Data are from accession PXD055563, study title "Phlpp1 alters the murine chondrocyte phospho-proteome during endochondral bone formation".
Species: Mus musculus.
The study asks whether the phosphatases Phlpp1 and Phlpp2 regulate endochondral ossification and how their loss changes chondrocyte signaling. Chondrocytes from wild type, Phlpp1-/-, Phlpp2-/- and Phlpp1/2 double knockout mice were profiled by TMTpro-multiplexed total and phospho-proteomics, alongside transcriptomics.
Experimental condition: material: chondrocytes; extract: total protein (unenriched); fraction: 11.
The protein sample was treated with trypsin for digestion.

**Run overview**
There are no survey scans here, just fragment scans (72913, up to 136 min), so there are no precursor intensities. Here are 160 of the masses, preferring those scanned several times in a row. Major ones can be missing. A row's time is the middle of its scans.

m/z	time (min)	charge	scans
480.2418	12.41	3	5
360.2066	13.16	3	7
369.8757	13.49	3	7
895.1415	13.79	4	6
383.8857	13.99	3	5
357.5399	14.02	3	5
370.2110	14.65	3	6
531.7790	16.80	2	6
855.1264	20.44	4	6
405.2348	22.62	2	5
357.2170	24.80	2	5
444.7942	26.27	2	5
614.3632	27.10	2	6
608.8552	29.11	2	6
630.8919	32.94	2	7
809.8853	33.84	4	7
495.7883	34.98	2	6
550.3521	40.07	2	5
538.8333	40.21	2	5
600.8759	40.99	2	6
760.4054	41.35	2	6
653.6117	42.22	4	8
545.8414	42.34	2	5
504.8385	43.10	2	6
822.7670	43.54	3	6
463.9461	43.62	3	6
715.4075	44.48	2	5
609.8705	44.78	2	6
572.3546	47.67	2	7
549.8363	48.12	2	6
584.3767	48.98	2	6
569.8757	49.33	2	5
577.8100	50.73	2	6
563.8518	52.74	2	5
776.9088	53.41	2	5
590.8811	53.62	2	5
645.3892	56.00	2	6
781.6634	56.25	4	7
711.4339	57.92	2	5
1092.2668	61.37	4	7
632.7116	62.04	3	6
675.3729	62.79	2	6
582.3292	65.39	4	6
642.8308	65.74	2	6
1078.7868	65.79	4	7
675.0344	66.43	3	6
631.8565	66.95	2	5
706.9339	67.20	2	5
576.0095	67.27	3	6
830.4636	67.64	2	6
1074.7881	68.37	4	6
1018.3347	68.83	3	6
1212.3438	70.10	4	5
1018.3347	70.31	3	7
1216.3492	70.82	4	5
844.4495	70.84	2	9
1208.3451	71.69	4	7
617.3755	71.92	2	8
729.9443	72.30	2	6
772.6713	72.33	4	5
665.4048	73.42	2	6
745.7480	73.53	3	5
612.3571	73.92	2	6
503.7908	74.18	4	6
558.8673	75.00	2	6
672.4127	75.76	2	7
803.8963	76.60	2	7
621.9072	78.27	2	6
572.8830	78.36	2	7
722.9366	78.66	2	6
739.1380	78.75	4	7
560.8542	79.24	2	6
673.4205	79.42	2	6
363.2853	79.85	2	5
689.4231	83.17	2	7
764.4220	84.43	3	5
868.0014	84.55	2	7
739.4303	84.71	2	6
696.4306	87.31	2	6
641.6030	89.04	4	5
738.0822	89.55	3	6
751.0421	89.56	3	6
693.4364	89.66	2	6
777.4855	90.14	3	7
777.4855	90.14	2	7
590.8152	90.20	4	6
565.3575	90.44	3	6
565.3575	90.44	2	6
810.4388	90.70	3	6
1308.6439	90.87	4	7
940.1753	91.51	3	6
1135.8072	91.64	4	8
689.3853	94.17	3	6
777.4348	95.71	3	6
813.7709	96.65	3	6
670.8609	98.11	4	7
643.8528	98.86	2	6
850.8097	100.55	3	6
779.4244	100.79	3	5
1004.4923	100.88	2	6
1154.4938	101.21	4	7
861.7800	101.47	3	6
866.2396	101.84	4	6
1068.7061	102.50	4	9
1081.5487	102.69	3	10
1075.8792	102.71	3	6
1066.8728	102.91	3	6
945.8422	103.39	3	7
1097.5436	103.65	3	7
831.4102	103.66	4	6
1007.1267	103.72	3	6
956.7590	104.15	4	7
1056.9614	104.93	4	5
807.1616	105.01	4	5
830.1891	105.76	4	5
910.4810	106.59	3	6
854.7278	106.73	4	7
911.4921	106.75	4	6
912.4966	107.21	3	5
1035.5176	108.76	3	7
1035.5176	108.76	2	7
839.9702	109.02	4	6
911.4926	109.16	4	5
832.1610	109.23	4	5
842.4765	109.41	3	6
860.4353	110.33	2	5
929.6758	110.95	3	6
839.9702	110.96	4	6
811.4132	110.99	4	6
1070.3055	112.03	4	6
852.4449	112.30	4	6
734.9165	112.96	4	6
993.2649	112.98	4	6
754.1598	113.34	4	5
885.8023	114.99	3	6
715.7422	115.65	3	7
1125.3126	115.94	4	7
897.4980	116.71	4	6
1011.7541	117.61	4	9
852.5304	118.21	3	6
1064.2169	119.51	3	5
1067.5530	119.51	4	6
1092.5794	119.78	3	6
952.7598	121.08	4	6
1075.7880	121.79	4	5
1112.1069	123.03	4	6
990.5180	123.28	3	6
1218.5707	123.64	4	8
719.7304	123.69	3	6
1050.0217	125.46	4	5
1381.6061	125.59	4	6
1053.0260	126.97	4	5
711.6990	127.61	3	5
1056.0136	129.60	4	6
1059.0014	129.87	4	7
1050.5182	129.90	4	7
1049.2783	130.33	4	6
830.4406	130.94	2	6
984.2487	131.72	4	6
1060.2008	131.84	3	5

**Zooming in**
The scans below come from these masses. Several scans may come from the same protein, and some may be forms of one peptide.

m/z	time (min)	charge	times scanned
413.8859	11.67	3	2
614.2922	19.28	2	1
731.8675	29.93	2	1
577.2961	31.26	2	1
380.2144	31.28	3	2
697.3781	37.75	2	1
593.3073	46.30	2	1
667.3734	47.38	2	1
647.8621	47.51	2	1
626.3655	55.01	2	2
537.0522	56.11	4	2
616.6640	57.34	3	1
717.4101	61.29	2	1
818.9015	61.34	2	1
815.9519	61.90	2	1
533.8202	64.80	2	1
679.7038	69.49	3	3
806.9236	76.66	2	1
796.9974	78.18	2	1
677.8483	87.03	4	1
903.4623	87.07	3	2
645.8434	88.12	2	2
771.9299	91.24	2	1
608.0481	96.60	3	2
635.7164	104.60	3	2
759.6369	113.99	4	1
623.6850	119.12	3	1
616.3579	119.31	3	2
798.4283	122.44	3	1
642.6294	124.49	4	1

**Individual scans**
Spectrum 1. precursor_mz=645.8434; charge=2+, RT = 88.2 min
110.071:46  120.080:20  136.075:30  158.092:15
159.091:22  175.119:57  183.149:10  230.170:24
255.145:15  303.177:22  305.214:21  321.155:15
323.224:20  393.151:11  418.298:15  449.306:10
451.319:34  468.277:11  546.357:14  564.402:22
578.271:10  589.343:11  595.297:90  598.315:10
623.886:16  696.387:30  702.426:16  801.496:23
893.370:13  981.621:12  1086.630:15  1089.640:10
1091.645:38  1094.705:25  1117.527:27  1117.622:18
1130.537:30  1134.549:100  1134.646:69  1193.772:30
Top candidate: (tmtpro)-YLDWAYR (90%)
Marked peaks:
- y4, 595.297
- y1, 175.119
- immonium Y, 136.075
- b3, 696.387
- immonium W, 159.091
- tag ion, 305.214
- y1-NH3, 158.092
- y2-NH3, 321.155
- b1, 468.277
- y4-NH3, 578.271

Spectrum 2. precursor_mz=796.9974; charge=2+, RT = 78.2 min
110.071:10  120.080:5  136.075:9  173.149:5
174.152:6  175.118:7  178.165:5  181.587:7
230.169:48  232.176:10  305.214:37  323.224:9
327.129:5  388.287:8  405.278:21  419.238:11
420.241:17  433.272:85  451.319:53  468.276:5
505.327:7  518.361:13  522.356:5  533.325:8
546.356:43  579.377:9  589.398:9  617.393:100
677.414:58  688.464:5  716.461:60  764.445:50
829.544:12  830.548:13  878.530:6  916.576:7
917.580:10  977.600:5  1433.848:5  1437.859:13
Top candidate: (tmtpro)-QLAVISPEK(tmtpro) (99%)
Marked peaks:
- b3, 617.393
- b1, 433.272
- b4, 716.461
- y3, 677.414
- y1, 451.319
- y4, 764.445
- b2, 546.356
- tag ion, 305.214
- a1, 405.278
- a2, 518.361
- b5, 829.544
- a3, 589.398
- b6, 916.576
- a4, 688.464

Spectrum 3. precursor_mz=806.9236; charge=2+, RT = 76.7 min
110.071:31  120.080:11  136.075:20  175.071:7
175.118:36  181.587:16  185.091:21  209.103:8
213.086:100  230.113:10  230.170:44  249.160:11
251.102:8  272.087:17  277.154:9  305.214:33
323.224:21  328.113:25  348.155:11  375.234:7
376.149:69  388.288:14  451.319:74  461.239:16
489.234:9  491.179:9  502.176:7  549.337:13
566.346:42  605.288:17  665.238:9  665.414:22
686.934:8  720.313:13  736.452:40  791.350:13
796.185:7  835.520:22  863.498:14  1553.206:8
Top candidate: SSDPDYLVAVDK(tmtpro) (99%)
Marked peaks:
- y1, 451.319
- PDY internal, 376.149
- y2, 566.346
- y4, 736.452
- tag ion, 305.214
- DPD internal, 328.113
- y5, 835.520
- y3, 665.414
- immonium Y, 136.075
- b3-H2O, 272.087
- b6, 665.238
- DPDY internal, 491.179
- PDYL internal, 489.234
- b2, 175.071
- b5, 502.176

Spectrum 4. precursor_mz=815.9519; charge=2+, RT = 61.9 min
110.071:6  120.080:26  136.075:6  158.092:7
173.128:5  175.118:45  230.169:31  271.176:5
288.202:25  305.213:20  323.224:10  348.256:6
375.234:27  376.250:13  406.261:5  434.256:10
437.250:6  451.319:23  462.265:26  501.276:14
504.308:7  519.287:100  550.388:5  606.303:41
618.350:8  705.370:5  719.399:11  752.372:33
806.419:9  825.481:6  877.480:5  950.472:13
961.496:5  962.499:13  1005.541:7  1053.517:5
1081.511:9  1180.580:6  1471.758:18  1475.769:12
Top candidate: (tmtpro)-EGDVTSGMVK(tmtpro) (99%)
Marked peaks:
- b3, 606.303
- y1, 451.319
- tag ion, 305.213
- b7, 950.472
- b1, 434.256
- b5, 806.419
- b8, 1081.511
- b9, 1180.580
- y5, 825.481
- y2, 550.388
- a1, 406.261
- b4, 705.370
- a8, 1053.517

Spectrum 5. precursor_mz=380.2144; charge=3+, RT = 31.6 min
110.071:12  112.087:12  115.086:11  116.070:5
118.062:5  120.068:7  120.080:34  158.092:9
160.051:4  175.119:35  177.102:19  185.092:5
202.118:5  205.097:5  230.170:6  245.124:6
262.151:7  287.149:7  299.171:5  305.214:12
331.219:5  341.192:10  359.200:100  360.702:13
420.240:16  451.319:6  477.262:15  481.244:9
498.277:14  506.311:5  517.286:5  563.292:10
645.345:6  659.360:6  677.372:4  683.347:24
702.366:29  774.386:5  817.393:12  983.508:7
Top candidate: (tmtpro)-DGFRPSR (99%)
Marked peaks:
- y3, 359.200
- y1, 175.119
- immonium F, 120.080
- y6-NH3, 702.366
- GF-CO internal, 177.102
- b1, 420.240
- b2, 477.262
- y4-NH3, 498.277
- immonium R-NH3, 112.087
- tag ion, 305.214
- y3-H2O, 341.192
- y1-NH3, 158.092
- y2, 262.151
- y5-NH3, 645.345
- y2-NH3, 245.124
- PS internal, 185.092
- GF internal, 205.097

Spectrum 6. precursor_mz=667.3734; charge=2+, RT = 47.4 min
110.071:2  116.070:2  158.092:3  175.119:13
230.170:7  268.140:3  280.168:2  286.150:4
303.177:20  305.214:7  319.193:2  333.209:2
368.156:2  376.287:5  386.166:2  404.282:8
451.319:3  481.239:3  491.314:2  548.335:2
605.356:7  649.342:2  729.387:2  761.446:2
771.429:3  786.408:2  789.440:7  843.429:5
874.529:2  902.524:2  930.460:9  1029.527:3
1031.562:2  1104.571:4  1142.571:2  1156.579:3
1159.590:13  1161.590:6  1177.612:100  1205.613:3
Top candidate: (tmtpro)-VSGGPSLEQR (99%)
Marked peaks:
- y2, 303.177
- y1, 175.119
- y9, 930.460
- b1, 404.282
- b4, 605.356
- tag ion, 305.214
- b6, 789.440
- a1, 376.287
- y8, 843.429
- y2-NH3, 286.150
- b6-H2O, 771.429
- y1-NH3, 158.092
- b2, 491.314
- y6, 729.387
- b3, 548.335
- b8, 1031.562
- b7, 902.524
- a7, 874.529
- y7, 786.408
- a6, 761.446

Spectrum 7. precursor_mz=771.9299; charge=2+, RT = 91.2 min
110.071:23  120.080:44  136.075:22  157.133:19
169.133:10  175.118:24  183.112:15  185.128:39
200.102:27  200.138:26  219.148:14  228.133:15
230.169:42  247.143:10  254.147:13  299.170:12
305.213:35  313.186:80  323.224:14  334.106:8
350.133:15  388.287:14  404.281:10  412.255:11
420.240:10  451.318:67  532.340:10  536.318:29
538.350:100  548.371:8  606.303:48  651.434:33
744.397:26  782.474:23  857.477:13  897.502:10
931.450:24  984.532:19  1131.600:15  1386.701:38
Top candidate: LAQVFSDMISK(tmtpro) (99%)
Marked peaks:
- y2, 538.350
- b3, 313.186
- y1, 451.318
- immonium F, 120.080
- b2, 185.128
- tag ion, 305.213
- y3, 651.434
- AQ internal, 200.102
- QV-CO internal, 200.138
- y4, 782.474
- y6, 984.532
- a2, 157.133
- FSD internal, 350.133
- QV internal, 228.133
- y7, 1131.600
- VF-CO internal, 219.148
- AQV internal, 299.170
- b4, 412.255
- y5, 897.502
- VF internal, 247.143
- SDM internal, 334.106

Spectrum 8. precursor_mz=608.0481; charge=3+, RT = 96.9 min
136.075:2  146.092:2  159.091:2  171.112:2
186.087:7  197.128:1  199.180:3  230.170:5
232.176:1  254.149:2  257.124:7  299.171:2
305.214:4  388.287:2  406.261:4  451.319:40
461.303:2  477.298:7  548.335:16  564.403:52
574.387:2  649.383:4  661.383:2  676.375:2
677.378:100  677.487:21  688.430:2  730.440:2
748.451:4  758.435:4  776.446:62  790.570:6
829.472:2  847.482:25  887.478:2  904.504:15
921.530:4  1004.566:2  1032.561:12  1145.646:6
Top candidate: (tmtpro)-TAAEVAGQLIIK(tmtpro) (99%)
Marked peaks:
- b4, 677.378
- b5, 776.446
- y2, 564.403
- y1, 451.319
- b6, 847.482
- y3, 677.487
- b3, 548.335
- b7, 904.504
- b8, 1032.561
- b2, 477.298
- AGQ internal, 257.124
- GQ internal, 186.087
- b9, 1145.646
- y4, 790.570
- a5, 748.451
- b1, 406.261
- tag ion, 305.214
- b5-H2O, 758.435
- a4, 649.383
- GQL internal, 299.171
- VA internal, 171.112
- b6-H2O, 829.472
- a8, 1004.566

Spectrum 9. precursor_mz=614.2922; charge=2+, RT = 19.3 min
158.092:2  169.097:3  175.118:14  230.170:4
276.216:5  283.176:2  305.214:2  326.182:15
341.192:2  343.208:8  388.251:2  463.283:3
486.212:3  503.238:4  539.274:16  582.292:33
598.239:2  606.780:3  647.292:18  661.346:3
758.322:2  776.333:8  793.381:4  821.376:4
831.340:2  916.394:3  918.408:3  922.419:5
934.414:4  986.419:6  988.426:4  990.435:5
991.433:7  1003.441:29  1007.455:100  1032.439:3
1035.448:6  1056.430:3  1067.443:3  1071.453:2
Top candidate: (tmtpro)-M(ox)EGSC(cam)PAR (99%)
Marked peaks:
- precursor-CH4SO++, 582.292
- y6, 647.292
- y3-NH3, 326.182
- y1, 175.118
- y3, 343.208
- y7, 776.333
- b7-H2O, 1035.448
- b5-CH4SO, 821.376
- y4, 503.238
- b4-CH4SO, 661.346
- y4-NH3, 486.212
- y1-NH3, 158.092
- y7-H2O, 758.322
- tag ion, 305.214

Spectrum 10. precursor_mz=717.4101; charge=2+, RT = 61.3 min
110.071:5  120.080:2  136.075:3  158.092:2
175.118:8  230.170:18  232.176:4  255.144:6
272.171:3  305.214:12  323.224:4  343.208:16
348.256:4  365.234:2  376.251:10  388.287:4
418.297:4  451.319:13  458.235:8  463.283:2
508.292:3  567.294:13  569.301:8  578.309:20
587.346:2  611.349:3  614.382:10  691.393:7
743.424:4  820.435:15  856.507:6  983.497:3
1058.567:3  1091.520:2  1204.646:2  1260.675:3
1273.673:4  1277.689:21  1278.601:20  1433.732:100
Top candidate: (tmtpro)-ASDLEYK(tmtpro) (99%)
Marked peaks:
- b3, 578.309
- b5, 820.435
- y1, 451.319
- tag ion, 305.214
- y2, 614.382
- b1, 376.251
- b4, 691.393
- y4, 856.507
- a1, 348.256
- y3, 743.424
- b6, 983.497
- y6, 1058.567
- immonium Y, 136.075
- b2, 463.283

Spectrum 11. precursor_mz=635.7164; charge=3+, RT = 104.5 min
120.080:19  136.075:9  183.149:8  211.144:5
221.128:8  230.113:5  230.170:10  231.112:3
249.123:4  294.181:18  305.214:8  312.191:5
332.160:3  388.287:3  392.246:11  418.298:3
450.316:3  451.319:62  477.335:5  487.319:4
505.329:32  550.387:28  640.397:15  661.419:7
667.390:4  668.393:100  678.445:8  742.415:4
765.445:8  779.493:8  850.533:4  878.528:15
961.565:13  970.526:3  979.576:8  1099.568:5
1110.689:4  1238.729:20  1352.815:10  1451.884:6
Top candidate: (tmtpro)-SLYPLTFTQVK(tmtpro) (99%)
Marked peaks:
- b3, 668.393
- y1, 451.319
- b2, 505.329
- y2, 550.387
- immonium F, 120.080
- PLT-H2O internal, 294.181
- a3, 640.397
- b5, 878.528
- b6-H2O, 961.565
- b1, 392.246
- immonium Y, 136.075
- b4, 765.445
- b6, 979.576
- TF-CO internal, 221.128
- tag ion, 305.214
- y3, 678.445
- PL-CO internal, 183.149
- y4, 779.493
- y3-NH3, 661.419
- PLT internal, 312.191
- PL internal, 211.144
- TQ internal, 230.113
- a2, 477.335
- TF internal, 249.123
- a5, 850.533
- b2-H2O, 487.319
- TF-H2O internal, 231.112

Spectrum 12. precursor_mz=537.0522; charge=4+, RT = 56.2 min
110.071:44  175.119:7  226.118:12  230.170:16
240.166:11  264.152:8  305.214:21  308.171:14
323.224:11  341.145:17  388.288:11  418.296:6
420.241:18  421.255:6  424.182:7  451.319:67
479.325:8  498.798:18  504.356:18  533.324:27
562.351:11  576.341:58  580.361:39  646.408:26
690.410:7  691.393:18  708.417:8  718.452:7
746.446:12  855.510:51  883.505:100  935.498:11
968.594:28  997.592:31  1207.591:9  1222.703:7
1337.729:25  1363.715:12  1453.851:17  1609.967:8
Top candidate: (tmtpro)-RN(deam)GLHLPQDTQEK(tmtpro) (98%)
Marked peaks:
- b5, 883.505
- y1, 451.319
- b2, 576.341
- a5, 855.510
- immonium H, 110.071
- y2, 580.361
- tag ion, 305.214
- y3-NH3, 691.393
- b6++, 498.798
- PQD internal, 341.145
- GLH internal, 308.171
- b4, 746.446
- PQ internal, 226.118
- y2-H2O, 562.351
- y3, 708.417
- y3-H2O, 690.410
- a4, 718.452
- GLHL internal, 421.255

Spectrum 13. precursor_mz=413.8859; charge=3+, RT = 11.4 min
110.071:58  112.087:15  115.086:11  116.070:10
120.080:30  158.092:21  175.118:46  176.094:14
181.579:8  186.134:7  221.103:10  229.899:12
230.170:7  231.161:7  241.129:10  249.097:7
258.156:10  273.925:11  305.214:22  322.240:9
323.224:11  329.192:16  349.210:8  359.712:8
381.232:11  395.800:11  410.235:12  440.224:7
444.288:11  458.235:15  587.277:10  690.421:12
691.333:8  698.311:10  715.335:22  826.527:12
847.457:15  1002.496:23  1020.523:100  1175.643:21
Top candidate: (tmtpro)-RQEEAM(ox)R (95%)
Marked peaks:
- y1, 175.118
- y6-CH4SO, 715.335
- tag ion, 305.214
- y1-NH3, 158.092
- y3-CH4SO, 329.192
- b4, 847.457
- y4-CH4SO, 458.235
- immonium R-NH3, 112.087
- a3, 690.421
- y5-CH4SO, 587.277
- y2-CH4SO, 258.156
- b3++, 359.712
- b1++, 231.161

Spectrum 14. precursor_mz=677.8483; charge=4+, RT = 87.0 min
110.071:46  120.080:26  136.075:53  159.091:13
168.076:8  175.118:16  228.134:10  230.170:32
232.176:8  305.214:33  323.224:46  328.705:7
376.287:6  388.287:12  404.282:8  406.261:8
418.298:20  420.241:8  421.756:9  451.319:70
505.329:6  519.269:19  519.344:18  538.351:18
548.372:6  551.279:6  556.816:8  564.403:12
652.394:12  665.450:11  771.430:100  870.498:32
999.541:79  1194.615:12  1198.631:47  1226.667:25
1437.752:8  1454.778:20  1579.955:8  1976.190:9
Top candidate: (tmtpro)-LTHDVELNLDYEM(ox)YNSK(tmtpro) (99%)
Marked peaks:
- b4, 771.430
- b6, 999.541
- y1, 451.319
- immonium Y, 136.075
- immonium H, 110.071
- tag ion, 305.214
- b5, 870.498
- b8, 1226.667
- b10, 1454.778
- b1, 418.298
- y2, 538.351
- b2, 519.344
- y3, 652.394
- LN internal, 228.134
- b7++, 556.816
- b10-NH3, 1437.752
- b3++, 328.705

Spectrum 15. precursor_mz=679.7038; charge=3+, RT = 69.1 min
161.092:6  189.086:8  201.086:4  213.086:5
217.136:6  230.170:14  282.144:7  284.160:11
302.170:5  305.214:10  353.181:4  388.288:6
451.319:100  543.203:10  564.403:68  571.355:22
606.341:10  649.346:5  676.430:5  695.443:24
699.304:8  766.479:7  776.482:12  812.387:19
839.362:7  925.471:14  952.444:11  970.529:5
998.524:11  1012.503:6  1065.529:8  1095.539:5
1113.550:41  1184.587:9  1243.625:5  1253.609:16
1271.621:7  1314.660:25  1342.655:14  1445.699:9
Top candidate: TSILRPGGSEDASAMLK(tmtpro) (99%)
Marked peaks:
- y1, 451.319
- y2, 564.403
- b11, 1113.550
- a14, 1314.660
- y3, 695.443
- b5, 571.355
- b13-H2O, 1253.609
- b14, 1342.655
- b3-H2O, 284.160
- b10, 998.524
- tag ion, 305.214
- PGGSED internal, 543.203
- b12, 1184.587
- b2, 189.086
- b13, 1271.621
- y4, 766.479
- a2, 161.092
- a13, 1243.625
- a10, 970.529
- b3, 302.170
- b11-H2O, 1095.539

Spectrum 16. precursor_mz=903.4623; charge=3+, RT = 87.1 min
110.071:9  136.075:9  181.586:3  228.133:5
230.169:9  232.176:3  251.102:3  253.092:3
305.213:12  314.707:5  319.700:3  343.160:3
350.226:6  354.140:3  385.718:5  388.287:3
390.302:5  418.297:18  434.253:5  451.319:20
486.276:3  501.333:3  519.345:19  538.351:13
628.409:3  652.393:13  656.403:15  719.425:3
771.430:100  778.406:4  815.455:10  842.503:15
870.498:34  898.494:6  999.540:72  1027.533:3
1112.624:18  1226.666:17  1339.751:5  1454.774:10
Same neutral mass as scan 14, at another charge and at about the same time. Shared peaks include that scan's b4, b5, b6, b8, b10, y1, y2 and y3.
Top candidate: (tmtpro)-LTHDVELNLDYEM(ox)YNSK(tmtpro) (99%)
Marked peaks:
- b4, 771.430
- b6, 999.540
- b5, 870.498
- y1, 451.319
- b2, 519.345
- b1, 418.297
- b7, 1112.624
- b8, 1226.666
- a5, 842.503
- b3, 656.403
- y2, 538.351
- y3, 652.393
- tag ion, 305.213
- b10, 1454.774
- y4, 815.455
- immonium H, 110.071
- immonium Y, 136.075
- y5-CH4SO, 898.494
- b9, 1339.751
- a1, 390.302
- LN internal, 228.133
- NLD internal, 343.160
- b2-H2O, 501.333
- THD internal, 354.140
- b3-H2O++, 319.700
- y6-CH4SO, 1027.533
- a3, 628.409
- HD internal, 253.092

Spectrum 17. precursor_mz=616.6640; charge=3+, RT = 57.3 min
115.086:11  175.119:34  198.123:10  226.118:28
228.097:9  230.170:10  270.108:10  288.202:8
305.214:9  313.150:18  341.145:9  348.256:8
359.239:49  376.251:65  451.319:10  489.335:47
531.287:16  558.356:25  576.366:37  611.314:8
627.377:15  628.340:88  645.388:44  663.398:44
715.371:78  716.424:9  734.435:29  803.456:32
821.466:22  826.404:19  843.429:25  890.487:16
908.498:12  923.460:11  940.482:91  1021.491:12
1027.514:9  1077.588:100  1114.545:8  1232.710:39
Top candidate: (tmtpro)-AISSASSPQSPGDALR (99%)
Marked peaks:
- y9, 940.482
- y6, 628.340
- y7, 715.371
- b1, 376.251
- y3, 359.239
- b2, 489.335
- b4, 663.398
- b4-H2O, 645.388
- b3, 576.366
- y1, 175.119
- b6-H2O, 803.456
- b5, 734.435
- PQ internal, 226.118
- b3-H2O, 558.356
- y8, 843.429
- b6, 821.466
- y8-NH3, 826.404
- SPQ internal, 313.150
- y5, 531.287
- b7-H2O, 890.487
- b7, 908.498
- y9-NH3, 923.460
- PGD internal, 270.108
- PQ-CO internal, 198.123
- y10, 1027.514
- tag ion, 305.214
- PGDA internal, 341.145
- b5-H2O, 716.424
- y11, 1114.545
- y6-NH3, 611.314
- y2, 288.202
- a1, 348.256

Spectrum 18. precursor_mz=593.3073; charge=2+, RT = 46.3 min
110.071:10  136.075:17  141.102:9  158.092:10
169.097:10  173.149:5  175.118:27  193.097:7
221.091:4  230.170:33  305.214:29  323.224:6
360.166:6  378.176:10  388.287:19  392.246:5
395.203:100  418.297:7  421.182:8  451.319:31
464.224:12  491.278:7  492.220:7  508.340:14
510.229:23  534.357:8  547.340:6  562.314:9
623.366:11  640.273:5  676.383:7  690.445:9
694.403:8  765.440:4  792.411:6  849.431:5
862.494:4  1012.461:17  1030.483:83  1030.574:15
Top candidate: (tmtpro)-LEEN(deam)GYR (98%)
Marked peaks:
- y3, 395.203
- tag ion, 305.214
- y1, 175.118
- y4, 510.229
- immonium Y, 136.075
- y1-NH3, 158.092
- y3-NH3, 378.176
- y4-H2O, 492.220
- b1, 418.297
- b3, 676.383
- b2, 547.340

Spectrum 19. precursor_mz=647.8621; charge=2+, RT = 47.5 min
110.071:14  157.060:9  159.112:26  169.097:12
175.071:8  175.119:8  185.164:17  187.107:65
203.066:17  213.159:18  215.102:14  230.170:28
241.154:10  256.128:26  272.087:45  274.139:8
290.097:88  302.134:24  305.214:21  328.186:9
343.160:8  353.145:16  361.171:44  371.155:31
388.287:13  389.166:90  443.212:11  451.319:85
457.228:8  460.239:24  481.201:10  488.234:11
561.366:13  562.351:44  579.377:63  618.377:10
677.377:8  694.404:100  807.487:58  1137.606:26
Top candidate: VSSDVIDQK(tmtpro) (99%)
Marked peaks:
- y3, 694.404
- b4, 389.166
- SSD internal, 290.097
- y1, 451.319
- b2, 187.107
- y2, 579.377
- y4, 807.487
- SSD-H2O internal, 272.087
- y2-NH3, 562.351
- a4, 361.171
- b4-H2O, 371.155
- a2, 159.112
- b3-H2O, 256.128
- SDV internal, 302.134
- a5, 460.239
- tag ion, 305.214
- VI internal, 213.159
- SD internal, 203.066
- VI-CO internal, 185.164
- DV internal, 215.102
- y2-H2O, 561.366
- b2-H2O, 169.097
- DVID internal, 443.212
- b5, 488.234
- DVI internal, 328.186
- SS-H2O internal, 157.060
- b3, 274.139
- y3-NH3, 677.377
- SS internal, 175.071

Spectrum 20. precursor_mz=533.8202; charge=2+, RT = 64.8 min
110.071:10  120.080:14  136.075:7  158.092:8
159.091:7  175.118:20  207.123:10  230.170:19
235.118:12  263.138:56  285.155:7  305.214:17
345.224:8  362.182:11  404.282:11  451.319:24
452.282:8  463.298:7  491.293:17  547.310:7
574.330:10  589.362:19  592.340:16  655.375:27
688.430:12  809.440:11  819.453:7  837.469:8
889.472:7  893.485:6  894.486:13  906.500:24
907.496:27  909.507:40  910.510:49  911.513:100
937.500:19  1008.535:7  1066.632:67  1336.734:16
Top candidate: (tmtpro)-VQGVFGR (90%)
Marked peaks:
- precursor, 1066.632
- y1, 175.118
- b3, 589.362
- tag ion, 305.214
- immonium F, 120.080
- b4, 688.430
- b1, 404.282
- y3-NH3, 362.182
- y1-NH3, 158.092

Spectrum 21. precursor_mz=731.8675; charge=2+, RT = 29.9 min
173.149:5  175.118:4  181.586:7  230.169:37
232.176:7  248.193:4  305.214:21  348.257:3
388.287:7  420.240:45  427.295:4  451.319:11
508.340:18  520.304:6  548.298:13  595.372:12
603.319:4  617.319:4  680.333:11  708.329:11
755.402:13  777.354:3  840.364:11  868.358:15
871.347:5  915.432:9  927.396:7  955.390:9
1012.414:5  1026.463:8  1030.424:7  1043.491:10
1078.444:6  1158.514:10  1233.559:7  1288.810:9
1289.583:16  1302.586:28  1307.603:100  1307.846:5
Top candidate: (tmtpro)-DQC(cam)C(cam)SGK(tmtpro) (99%)
Marked peaks:
- b1, 420.240
- tag ion, 305.214
- y2, 508.340
- b4, 868.358
- y4, 755.402
- b2, 548.298
- y3, 595.372
- y1, 451.319
- b3, 708.329
- a3, 680.333
- a4, 840.364
- y6, 1043.491
- y5, 915.432
- b5, 955.390
- y6-NH3, 1026.463
- a5, 927.396
- a2, 520.304
- b6, 1012.414

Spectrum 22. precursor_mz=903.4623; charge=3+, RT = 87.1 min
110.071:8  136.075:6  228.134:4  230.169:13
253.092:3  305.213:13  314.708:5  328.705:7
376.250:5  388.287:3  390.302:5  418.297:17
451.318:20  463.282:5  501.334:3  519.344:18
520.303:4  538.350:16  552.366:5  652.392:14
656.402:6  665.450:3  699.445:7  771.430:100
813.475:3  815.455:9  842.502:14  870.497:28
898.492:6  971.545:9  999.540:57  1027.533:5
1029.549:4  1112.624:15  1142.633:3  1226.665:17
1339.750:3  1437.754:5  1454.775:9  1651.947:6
The same precursor as scan 16 and at about the same time. Recurring here: scan 16's b7, b8, b9, b10, y1, y2, y3 and y4.
Top candidate: (tmtpro)-LTHDVELNLDYEM(ox)YNSK(tmtpro) (99%)
Marked peaks:
- b4, 771.430
- b6, 999.540
- b5, 870.497
- y1, 451.318
- b2, 519.344
- b1, 418.297
- b8, 1226.665
- y2, 538.350
- b7, 1112.624
- y3, 652.392
- a5, 842.502
- tag ion, 305.213
- a6, 971.545
- b10, 1454.775
- y4, 815.455
- immonium H, 110.071
- b3++, 328.705
- b3, 656.402
- immonium Y, 136.075
- y5-CH4SO, 898.492
- a1, 390.302
- y6-CH4SO, 1027.533
- b10-NH3, 1437.754
- LN internal, 228.134
- b9, 1339.750
- b2-H2O, 501.334
- HD internal, 253.092

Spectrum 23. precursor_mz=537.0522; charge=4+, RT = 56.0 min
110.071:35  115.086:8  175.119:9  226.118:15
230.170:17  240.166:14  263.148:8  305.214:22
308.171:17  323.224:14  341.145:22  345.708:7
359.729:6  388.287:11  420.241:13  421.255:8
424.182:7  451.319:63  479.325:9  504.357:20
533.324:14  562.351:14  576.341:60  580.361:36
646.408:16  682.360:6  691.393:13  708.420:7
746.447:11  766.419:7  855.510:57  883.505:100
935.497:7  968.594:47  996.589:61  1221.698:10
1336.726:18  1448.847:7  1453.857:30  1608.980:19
The same precursor as scan 12 and at about the same time. Recurring here: that scan's b2, b4, b5, y1, y2 and y3.
Top candidate: (tmtpro)-RN(deam)GLHLPQDTQEK(tmtpro) (98%)
Marked peaks:
- b5, 883.505
- y1, 451.319
- b6, 996.589
- b2, 576.341
- a5, 855.510
- a6, 968.594
- y2, 580.361
- immonium H, 110.071
- tag ion, 305.214
- PQD internal, 341.145
- b9, 1336.726
- GLH internal, 308.171
- PQ internal, 226.118
- y2-H2O, 562.351
- y3-NH3, 691.393
- b4, 746.447
- b8, 1221.698
- GLHL internal, 421.255
- y3, 708.420
- y3-H2O++, 345.708

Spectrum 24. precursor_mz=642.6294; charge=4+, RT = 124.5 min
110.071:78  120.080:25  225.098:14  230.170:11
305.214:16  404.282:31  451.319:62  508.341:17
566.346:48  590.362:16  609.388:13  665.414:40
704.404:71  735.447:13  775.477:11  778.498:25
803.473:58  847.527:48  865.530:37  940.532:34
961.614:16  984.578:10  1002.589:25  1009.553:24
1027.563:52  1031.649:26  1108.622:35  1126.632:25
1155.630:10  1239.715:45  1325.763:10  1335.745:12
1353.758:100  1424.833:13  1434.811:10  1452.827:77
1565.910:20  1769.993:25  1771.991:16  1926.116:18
Top candidate: (tmtpro)-VWNVHSVLNVLHSLVDK(tmtpro) (99%)
Marked peaks:
- b9, 1353.758
- immonium H, 110.071
- b10, 1452.827
- b3, 704.404
- y1, 451.319
- b4, 803.473
- b6, 1027.563
- y2, 566.346
- y5-H2O, 847.527
- b8, 1239.715
- y3, 665.414
- y5, 865.530
- b7-H2O, 1108.622
- b5, 940.532
- b1, 404.282
- y6, 1002.589
- y4, 778.498
- b7, 1126.632
- b6-H2O, 1009.553
- b11, 1565.910
- tag ion, 305.214
- b13-H2O, 1771.991
- b2, 590.362
- HS internal, 225.098
- y10-NH3, 1424.833
- b9-H2O, 1335.745
- a4, 775.477
- y6-H2O, 984.578
- b10-H2O, 1434.811
- a9, 1325.763

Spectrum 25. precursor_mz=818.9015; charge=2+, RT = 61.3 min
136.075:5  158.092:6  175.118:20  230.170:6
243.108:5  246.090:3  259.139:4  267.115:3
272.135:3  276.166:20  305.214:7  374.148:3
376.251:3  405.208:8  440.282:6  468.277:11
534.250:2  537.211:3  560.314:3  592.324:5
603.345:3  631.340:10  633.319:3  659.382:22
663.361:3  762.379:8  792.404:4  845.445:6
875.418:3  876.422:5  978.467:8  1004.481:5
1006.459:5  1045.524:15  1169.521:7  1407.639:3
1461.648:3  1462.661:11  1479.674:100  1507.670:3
Top candidate: (tmtpro)-YYMNQVEETR (99%)
Marked peaks:
- y2, 276.166
- y1, 175.118
- b1, 468.277
- b2, 631.340
- b3, 762.379
- y3, 405.208
- y9, 1169.521
- tag ion, 305.214
- y1-NH3, 158.092
- a1, 440.282
- b4, 876.422
- NQ internal, 243.108
- immonium Y, 136.075
- b5, 1004.481
- y8, 1006.459
- y2-NH3, 259.139
- y7, 875.418
- YMNQ internal, 537.211
- MNQ internal, 374.148
- y5, 633.319
- a2, 603.345
- MN internal, 246.090
- y4, 534.250

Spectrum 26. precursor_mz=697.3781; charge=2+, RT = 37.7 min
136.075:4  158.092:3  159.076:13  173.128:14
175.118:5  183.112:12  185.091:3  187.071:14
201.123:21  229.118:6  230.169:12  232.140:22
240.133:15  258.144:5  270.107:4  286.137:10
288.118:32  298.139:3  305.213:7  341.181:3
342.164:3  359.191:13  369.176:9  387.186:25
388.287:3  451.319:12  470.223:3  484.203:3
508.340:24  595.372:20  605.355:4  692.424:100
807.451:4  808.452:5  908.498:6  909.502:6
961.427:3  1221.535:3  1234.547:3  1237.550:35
Top candidate: VTGEVTDPSGK(tmtpro) (99%)
Marked peaks:
- y4, 692.424
- TGE internal, 288.118
- b4, 387.186
- y2, 508.340
- b2, 201.123
- y3, 595.372
- b3-H2O, 240.133
- GE internal, 187.071
- a2, 173.128
- TG internal, 159.076
- a4, 359.191
- b2-H2O, 183.112
- y1, 451.319
- GEV internal, 286.137
- b4-H2O, 369.176
- tag ion, 305.213
- y6 isotope, 909.502
- y6, 908.498
- EV internal, 229.118
- b3, 258.144
- TGE-H2O internal, 270.107
- y5, 807.451
- PS internal, 185.091

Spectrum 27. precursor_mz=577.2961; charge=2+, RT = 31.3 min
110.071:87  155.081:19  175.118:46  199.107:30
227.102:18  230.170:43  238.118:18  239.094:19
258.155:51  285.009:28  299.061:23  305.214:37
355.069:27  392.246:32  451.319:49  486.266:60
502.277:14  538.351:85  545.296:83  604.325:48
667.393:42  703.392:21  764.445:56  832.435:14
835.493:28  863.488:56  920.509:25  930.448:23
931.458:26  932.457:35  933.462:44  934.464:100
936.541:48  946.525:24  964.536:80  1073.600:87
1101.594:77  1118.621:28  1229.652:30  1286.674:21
Top candidate: (tmtpro)-SPDVEM(ox)R (90%)
Marked peaks:
- precursor-CH4SO++, 545.296
- y4-CH4SO, 486.266
- y2-CH4SO, 258.155
- b3, 604.325
- y1, 175.118
- tag ion, 305.214
- b1, 392.246
- b4, 703.392
- b5, 832.435

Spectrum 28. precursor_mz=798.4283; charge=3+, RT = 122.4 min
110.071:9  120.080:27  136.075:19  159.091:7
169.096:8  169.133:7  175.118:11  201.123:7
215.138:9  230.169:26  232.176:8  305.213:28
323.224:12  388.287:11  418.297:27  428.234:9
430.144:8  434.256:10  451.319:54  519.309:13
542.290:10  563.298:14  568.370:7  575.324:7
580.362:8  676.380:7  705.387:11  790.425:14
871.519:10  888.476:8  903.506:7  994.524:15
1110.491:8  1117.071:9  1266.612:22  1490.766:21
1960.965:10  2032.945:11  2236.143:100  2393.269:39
Top candidate: (tmtpro)-EELGGLPEDFLSSLEK(tmtpro) with a sodium ion in place of a proton (+21.982 Da); the site is not settled (90%)
Marked peaks:
- y1, 451.319
- precursor, 2393.269
- tag ion, 305.213
- immonium F, 120.080
- b9, 1266.612
- y10, 1490.766
- b2, 563.298
- b5, 790.425
- b1, 434.256
- y2, 580.362
- b3, 676.380
- b6, 903.506

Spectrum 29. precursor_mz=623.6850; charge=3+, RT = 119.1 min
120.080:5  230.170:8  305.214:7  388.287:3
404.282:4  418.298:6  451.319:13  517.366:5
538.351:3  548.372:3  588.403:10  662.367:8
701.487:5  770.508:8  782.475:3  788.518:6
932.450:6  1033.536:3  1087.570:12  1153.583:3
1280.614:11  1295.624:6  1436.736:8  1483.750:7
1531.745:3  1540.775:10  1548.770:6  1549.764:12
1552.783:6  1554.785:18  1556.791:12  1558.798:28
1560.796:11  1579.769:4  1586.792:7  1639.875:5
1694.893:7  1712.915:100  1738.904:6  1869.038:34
Top candidate: (tmtpro)-LAQVFSDMISK(tmtpro), carrying a sodium ion in place of a proton (+21.982 Da) at an undetermined site (40%)
Marked peaks:
- precursor, 1869.038
- y1, 451.319
- b7, 1087.570
- tag ion, 305.214
- b1, 418.298
- immonium F, 120.080
- y4, 782.475
- y2, 538.351
- y7, 1153.583

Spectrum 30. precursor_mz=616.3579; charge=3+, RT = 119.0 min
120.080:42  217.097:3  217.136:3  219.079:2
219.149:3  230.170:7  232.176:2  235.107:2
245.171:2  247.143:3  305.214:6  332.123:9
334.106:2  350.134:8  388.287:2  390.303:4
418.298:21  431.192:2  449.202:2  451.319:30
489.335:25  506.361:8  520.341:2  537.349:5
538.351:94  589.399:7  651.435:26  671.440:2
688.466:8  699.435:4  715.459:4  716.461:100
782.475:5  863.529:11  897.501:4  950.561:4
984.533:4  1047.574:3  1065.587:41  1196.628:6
Compared with scan 7, this peptide measures about 304.21 Da heavier. Shared peaks include that scan's y1, y2, y3, y4, y5 and y6. Shifted by that mass: that scan's b2 to 489.335, b4 to 716.461.
Top candidate: (tmtpro)-LAQVFSDMISK(tmtpro) (99%)
Marked peaks:
- b4, 716.461
- y2, 538.351
- immonium F, 120.080
- b7, 1065.587
- y1, 451.319
- y3, 651.435
- b2, 489.335
- b1, 418.298
- b5, 863.529
- FSD-H2O internal, 332.123
- FSD internal, 350.134
- a4, 688.466
- a3, 589.399
- tag ion, 305.214
- b8, 1196.628
- y4, 782.475
- b6, 950.561
- y6, 984.533
- b4-NH3, 699.435
- y5, 897.501
- a1, 390.303
- VF-CO internal, 219.149
- b7-H2O, 1047.574
- FS-H2O internal, 217.097
- VF internal, 247.143
- FS internal, 235.107
- VFSD internal, 449.202
- SDM internal, 334.106
- y2-H2O, 520.341

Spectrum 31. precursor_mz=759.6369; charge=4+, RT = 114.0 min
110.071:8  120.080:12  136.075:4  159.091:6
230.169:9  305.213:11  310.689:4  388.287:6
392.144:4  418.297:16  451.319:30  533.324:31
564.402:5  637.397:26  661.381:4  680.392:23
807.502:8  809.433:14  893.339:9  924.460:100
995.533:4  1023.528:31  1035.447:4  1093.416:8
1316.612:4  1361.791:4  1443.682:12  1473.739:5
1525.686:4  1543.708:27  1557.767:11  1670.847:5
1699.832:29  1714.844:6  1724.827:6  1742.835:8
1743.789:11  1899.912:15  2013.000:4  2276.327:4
Top candidate: (tmtpro)-IDFEDVIAEPEGTHSFDGIWK(tmtpro) with a sodium ion in place of a proton (+21.982 Da) (unlocalised) (90%)
Marked peaks:
- b5, 924.460
- b2, 533.324
- b6, 1023.528
- y1, 451.319
- y12, 1699.832
- y2, 637.397
- b3, 680.392
- b1, 418.297
- y14, 1899.912
- b4, 809.433
- immonium F, 120.080
- tag ion, 305.213
- immonium H, 110.071
- b13, 1742.835
- y4, 807.502
- a13, 1714.844
- b13-H2O, 1724.827
- immonium W, 159.091
- y15, 2013.000
- DFE internal, 392.144
- y2-NH3++, 310.689
- a6, 995.533

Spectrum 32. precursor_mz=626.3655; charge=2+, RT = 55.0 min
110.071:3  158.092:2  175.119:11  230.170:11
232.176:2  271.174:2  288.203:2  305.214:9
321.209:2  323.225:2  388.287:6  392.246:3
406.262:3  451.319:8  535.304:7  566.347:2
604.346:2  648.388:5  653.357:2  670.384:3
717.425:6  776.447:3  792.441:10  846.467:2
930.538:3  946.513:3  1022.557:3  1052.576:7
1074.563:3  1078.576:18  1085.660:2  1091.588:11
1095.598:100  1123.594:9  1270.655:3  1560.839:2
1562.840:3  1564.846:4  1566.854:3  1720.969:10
Top candidate: (tmtpro)-TELQSTLR (99%)
Marked peaks:
- y1, 175.119
- tag ion, 305.214
- b2, 535.304
- y6, 717.425
- b3, 648.388
- b6-H2O, 946.513
- b4, 776.447
- b1, 406.262
- y2-NH3, 271.174
- y2, 288.203
- y1-NH3, 158.092
- y7, 846.467
- y5, 604.346

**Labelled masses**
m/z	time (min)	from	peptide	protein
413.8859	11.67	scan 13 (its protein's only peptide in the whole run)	(tmtpro)-RQEEAM(ox)R	Tanc2 (rests on one peptide)
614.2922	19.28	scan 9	(tmtpro)-M(ox)EGSC(cam)PAR	Tfrc
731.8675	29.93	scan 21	(tmtpro)-DQC(cam)C(cam)SGK(tmtpro)	Osbp
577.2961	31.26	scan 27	(tmtpro)-SPDVEM(ox)R	Utp6
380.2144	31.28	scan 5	(tmtpro)-DGFRPSR	Tfrc
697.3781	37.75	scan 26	VTGEVTDPSGK(tmtpro)	Osbp
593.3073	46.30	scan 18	(tmtpro)-LEEN(deam)GYR	Osbp
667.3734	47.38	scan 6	(tmtpro)-VSGGPSLEQR	Eif3l
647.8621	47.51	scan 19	VSSDVIDQK(tmtpro)	Eif3l
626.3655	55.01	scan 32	(tmtpro)-TELQSTLR	Osbp
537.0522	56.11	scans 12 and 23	(tmtpro)-RN(deam)GLHLPQDTQEK(tmtpro)	Thop1
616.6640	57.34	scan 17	(tmtpro)-AISSASSPQSPGDALR	Zfr
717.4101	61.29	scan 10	(tmtpro)-ASDLEYK(tmtpro)	Utp6
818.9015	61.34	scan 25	(tmtpro)-YYMNQVEETR	Thop1
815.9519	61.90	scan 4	(tmtpro)-EGDVTSGMVK(tmtpro)	Zfr
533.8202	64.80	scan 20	(tmtpro)-VQGVFGR	Utp6
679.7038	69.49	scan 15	TSILRPGGSEDASAMLK(tmtpro)	Thop1
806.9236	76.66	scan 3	SSDPDYLVAVDK(tmtpro)	Glb1
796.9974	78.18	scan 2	(tmtpro)-QLAVISPEK(tmtpro)	Zfr
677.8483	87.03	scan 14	(tmtpro)-LTHDVELNLDYEM(ox)YNSK(tmtpro)	Tfrc
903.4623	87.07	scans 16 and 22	(tmtpro)-LTHDVELNLDYEM(ox)YNSK(tmtpro)	Tfrc
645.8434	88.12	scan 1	(tmtpro)-YLDWAYR	Utp6
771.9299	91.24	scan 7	LAQVFSDMISK(tmtpro)	Tfrc
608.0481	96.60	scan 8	(tmtpro)-TAAEVAGQLIIK(tmtpro)	Tfrc
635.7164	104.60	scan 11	(tmtpro)-SLYPLTFTQVK(tmtpro)	Glb1
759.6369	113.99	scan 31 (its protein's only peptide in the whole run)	(tmtpro)-IDFEDVIAEPEGTHSFDGIWK(tmtpro) + a sodium ion in place of a proton (+21.982 Da) (site open)	Cav1 (rests on one peptide)
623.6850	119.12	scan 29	(tmtpro)-LAQVFSDMISK(tmtpro), carrying a sodium ion in place of a proton (+21.982 Da) at an undetermined site (only a guess)	Tfrc, if the peptide is right
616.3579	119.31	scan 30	(tmtpro)-LAQVFSDMISK(tmtpro)	Tfrc
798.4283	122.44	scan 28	(tmtpro)-EELGGLPEDFLSSLEK(tmtpro) + a sodium ion in place of a proton (+21.982 Da) (site open)	Thop1
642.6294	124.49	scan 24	(tmtpro)-VWNVHSVLNVLHSLVDK(tmtpro)	Eif3l

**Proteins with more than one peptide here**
- Scans 1, 10, 20 and 27: 4 peptides of U3 small nucleolar RNA-associated protein 6 homolog (Utp6, Q8VCY6). These scans cover residues 37-43, 92-98, 419-425 and 481-487 of its 597 residues.
- Scans 2, 4 and 17: 3 peptides of Zinc finger RNA-binding protein (Zfr, O88532). These scans cover residues 831-839, 879-888 and 954-969 of its 1074 residues.
- Scans 3 and 11: 2 peptides of Beta-galactosidase (Glb1, P23780). These scans cover residues 150-161 and 401-411 of its 647 residues.
- Scans 5, 7, 8, 9, 14, 16, 22 and 30: 5 peptides of Transferrin receptor protein 1 (Tfrc, Q62351). These scans cover residues 351-358, 432-449 and 592-620 of its 763 residues. Scan 29 may belong here too.
- Scans 6, 19 and 24: 3 peptides of Eukaryotic translation initiation factor 3 subunit L (Eif3l, Q8QZY1). These scans cover residues 79-87, 144-153 and 221-237 of its 564 residues.
- Scans 12, 15, 23, 25 and 28: 4 peptides of Thimet oligopeptidase (Thop1, Q8C1A5). These scans cover residues 151-163, 194-209, 339-348 and 643-659 of its 687 residues.
- Scans 18, 21, 26 and 32: 4 peptides of Oxysterol-binding protein 1 (Osbp, Q3B7Z2). These scans cover residues 203-210, 339-345, 506-512 and 625-635 of its 805 residues.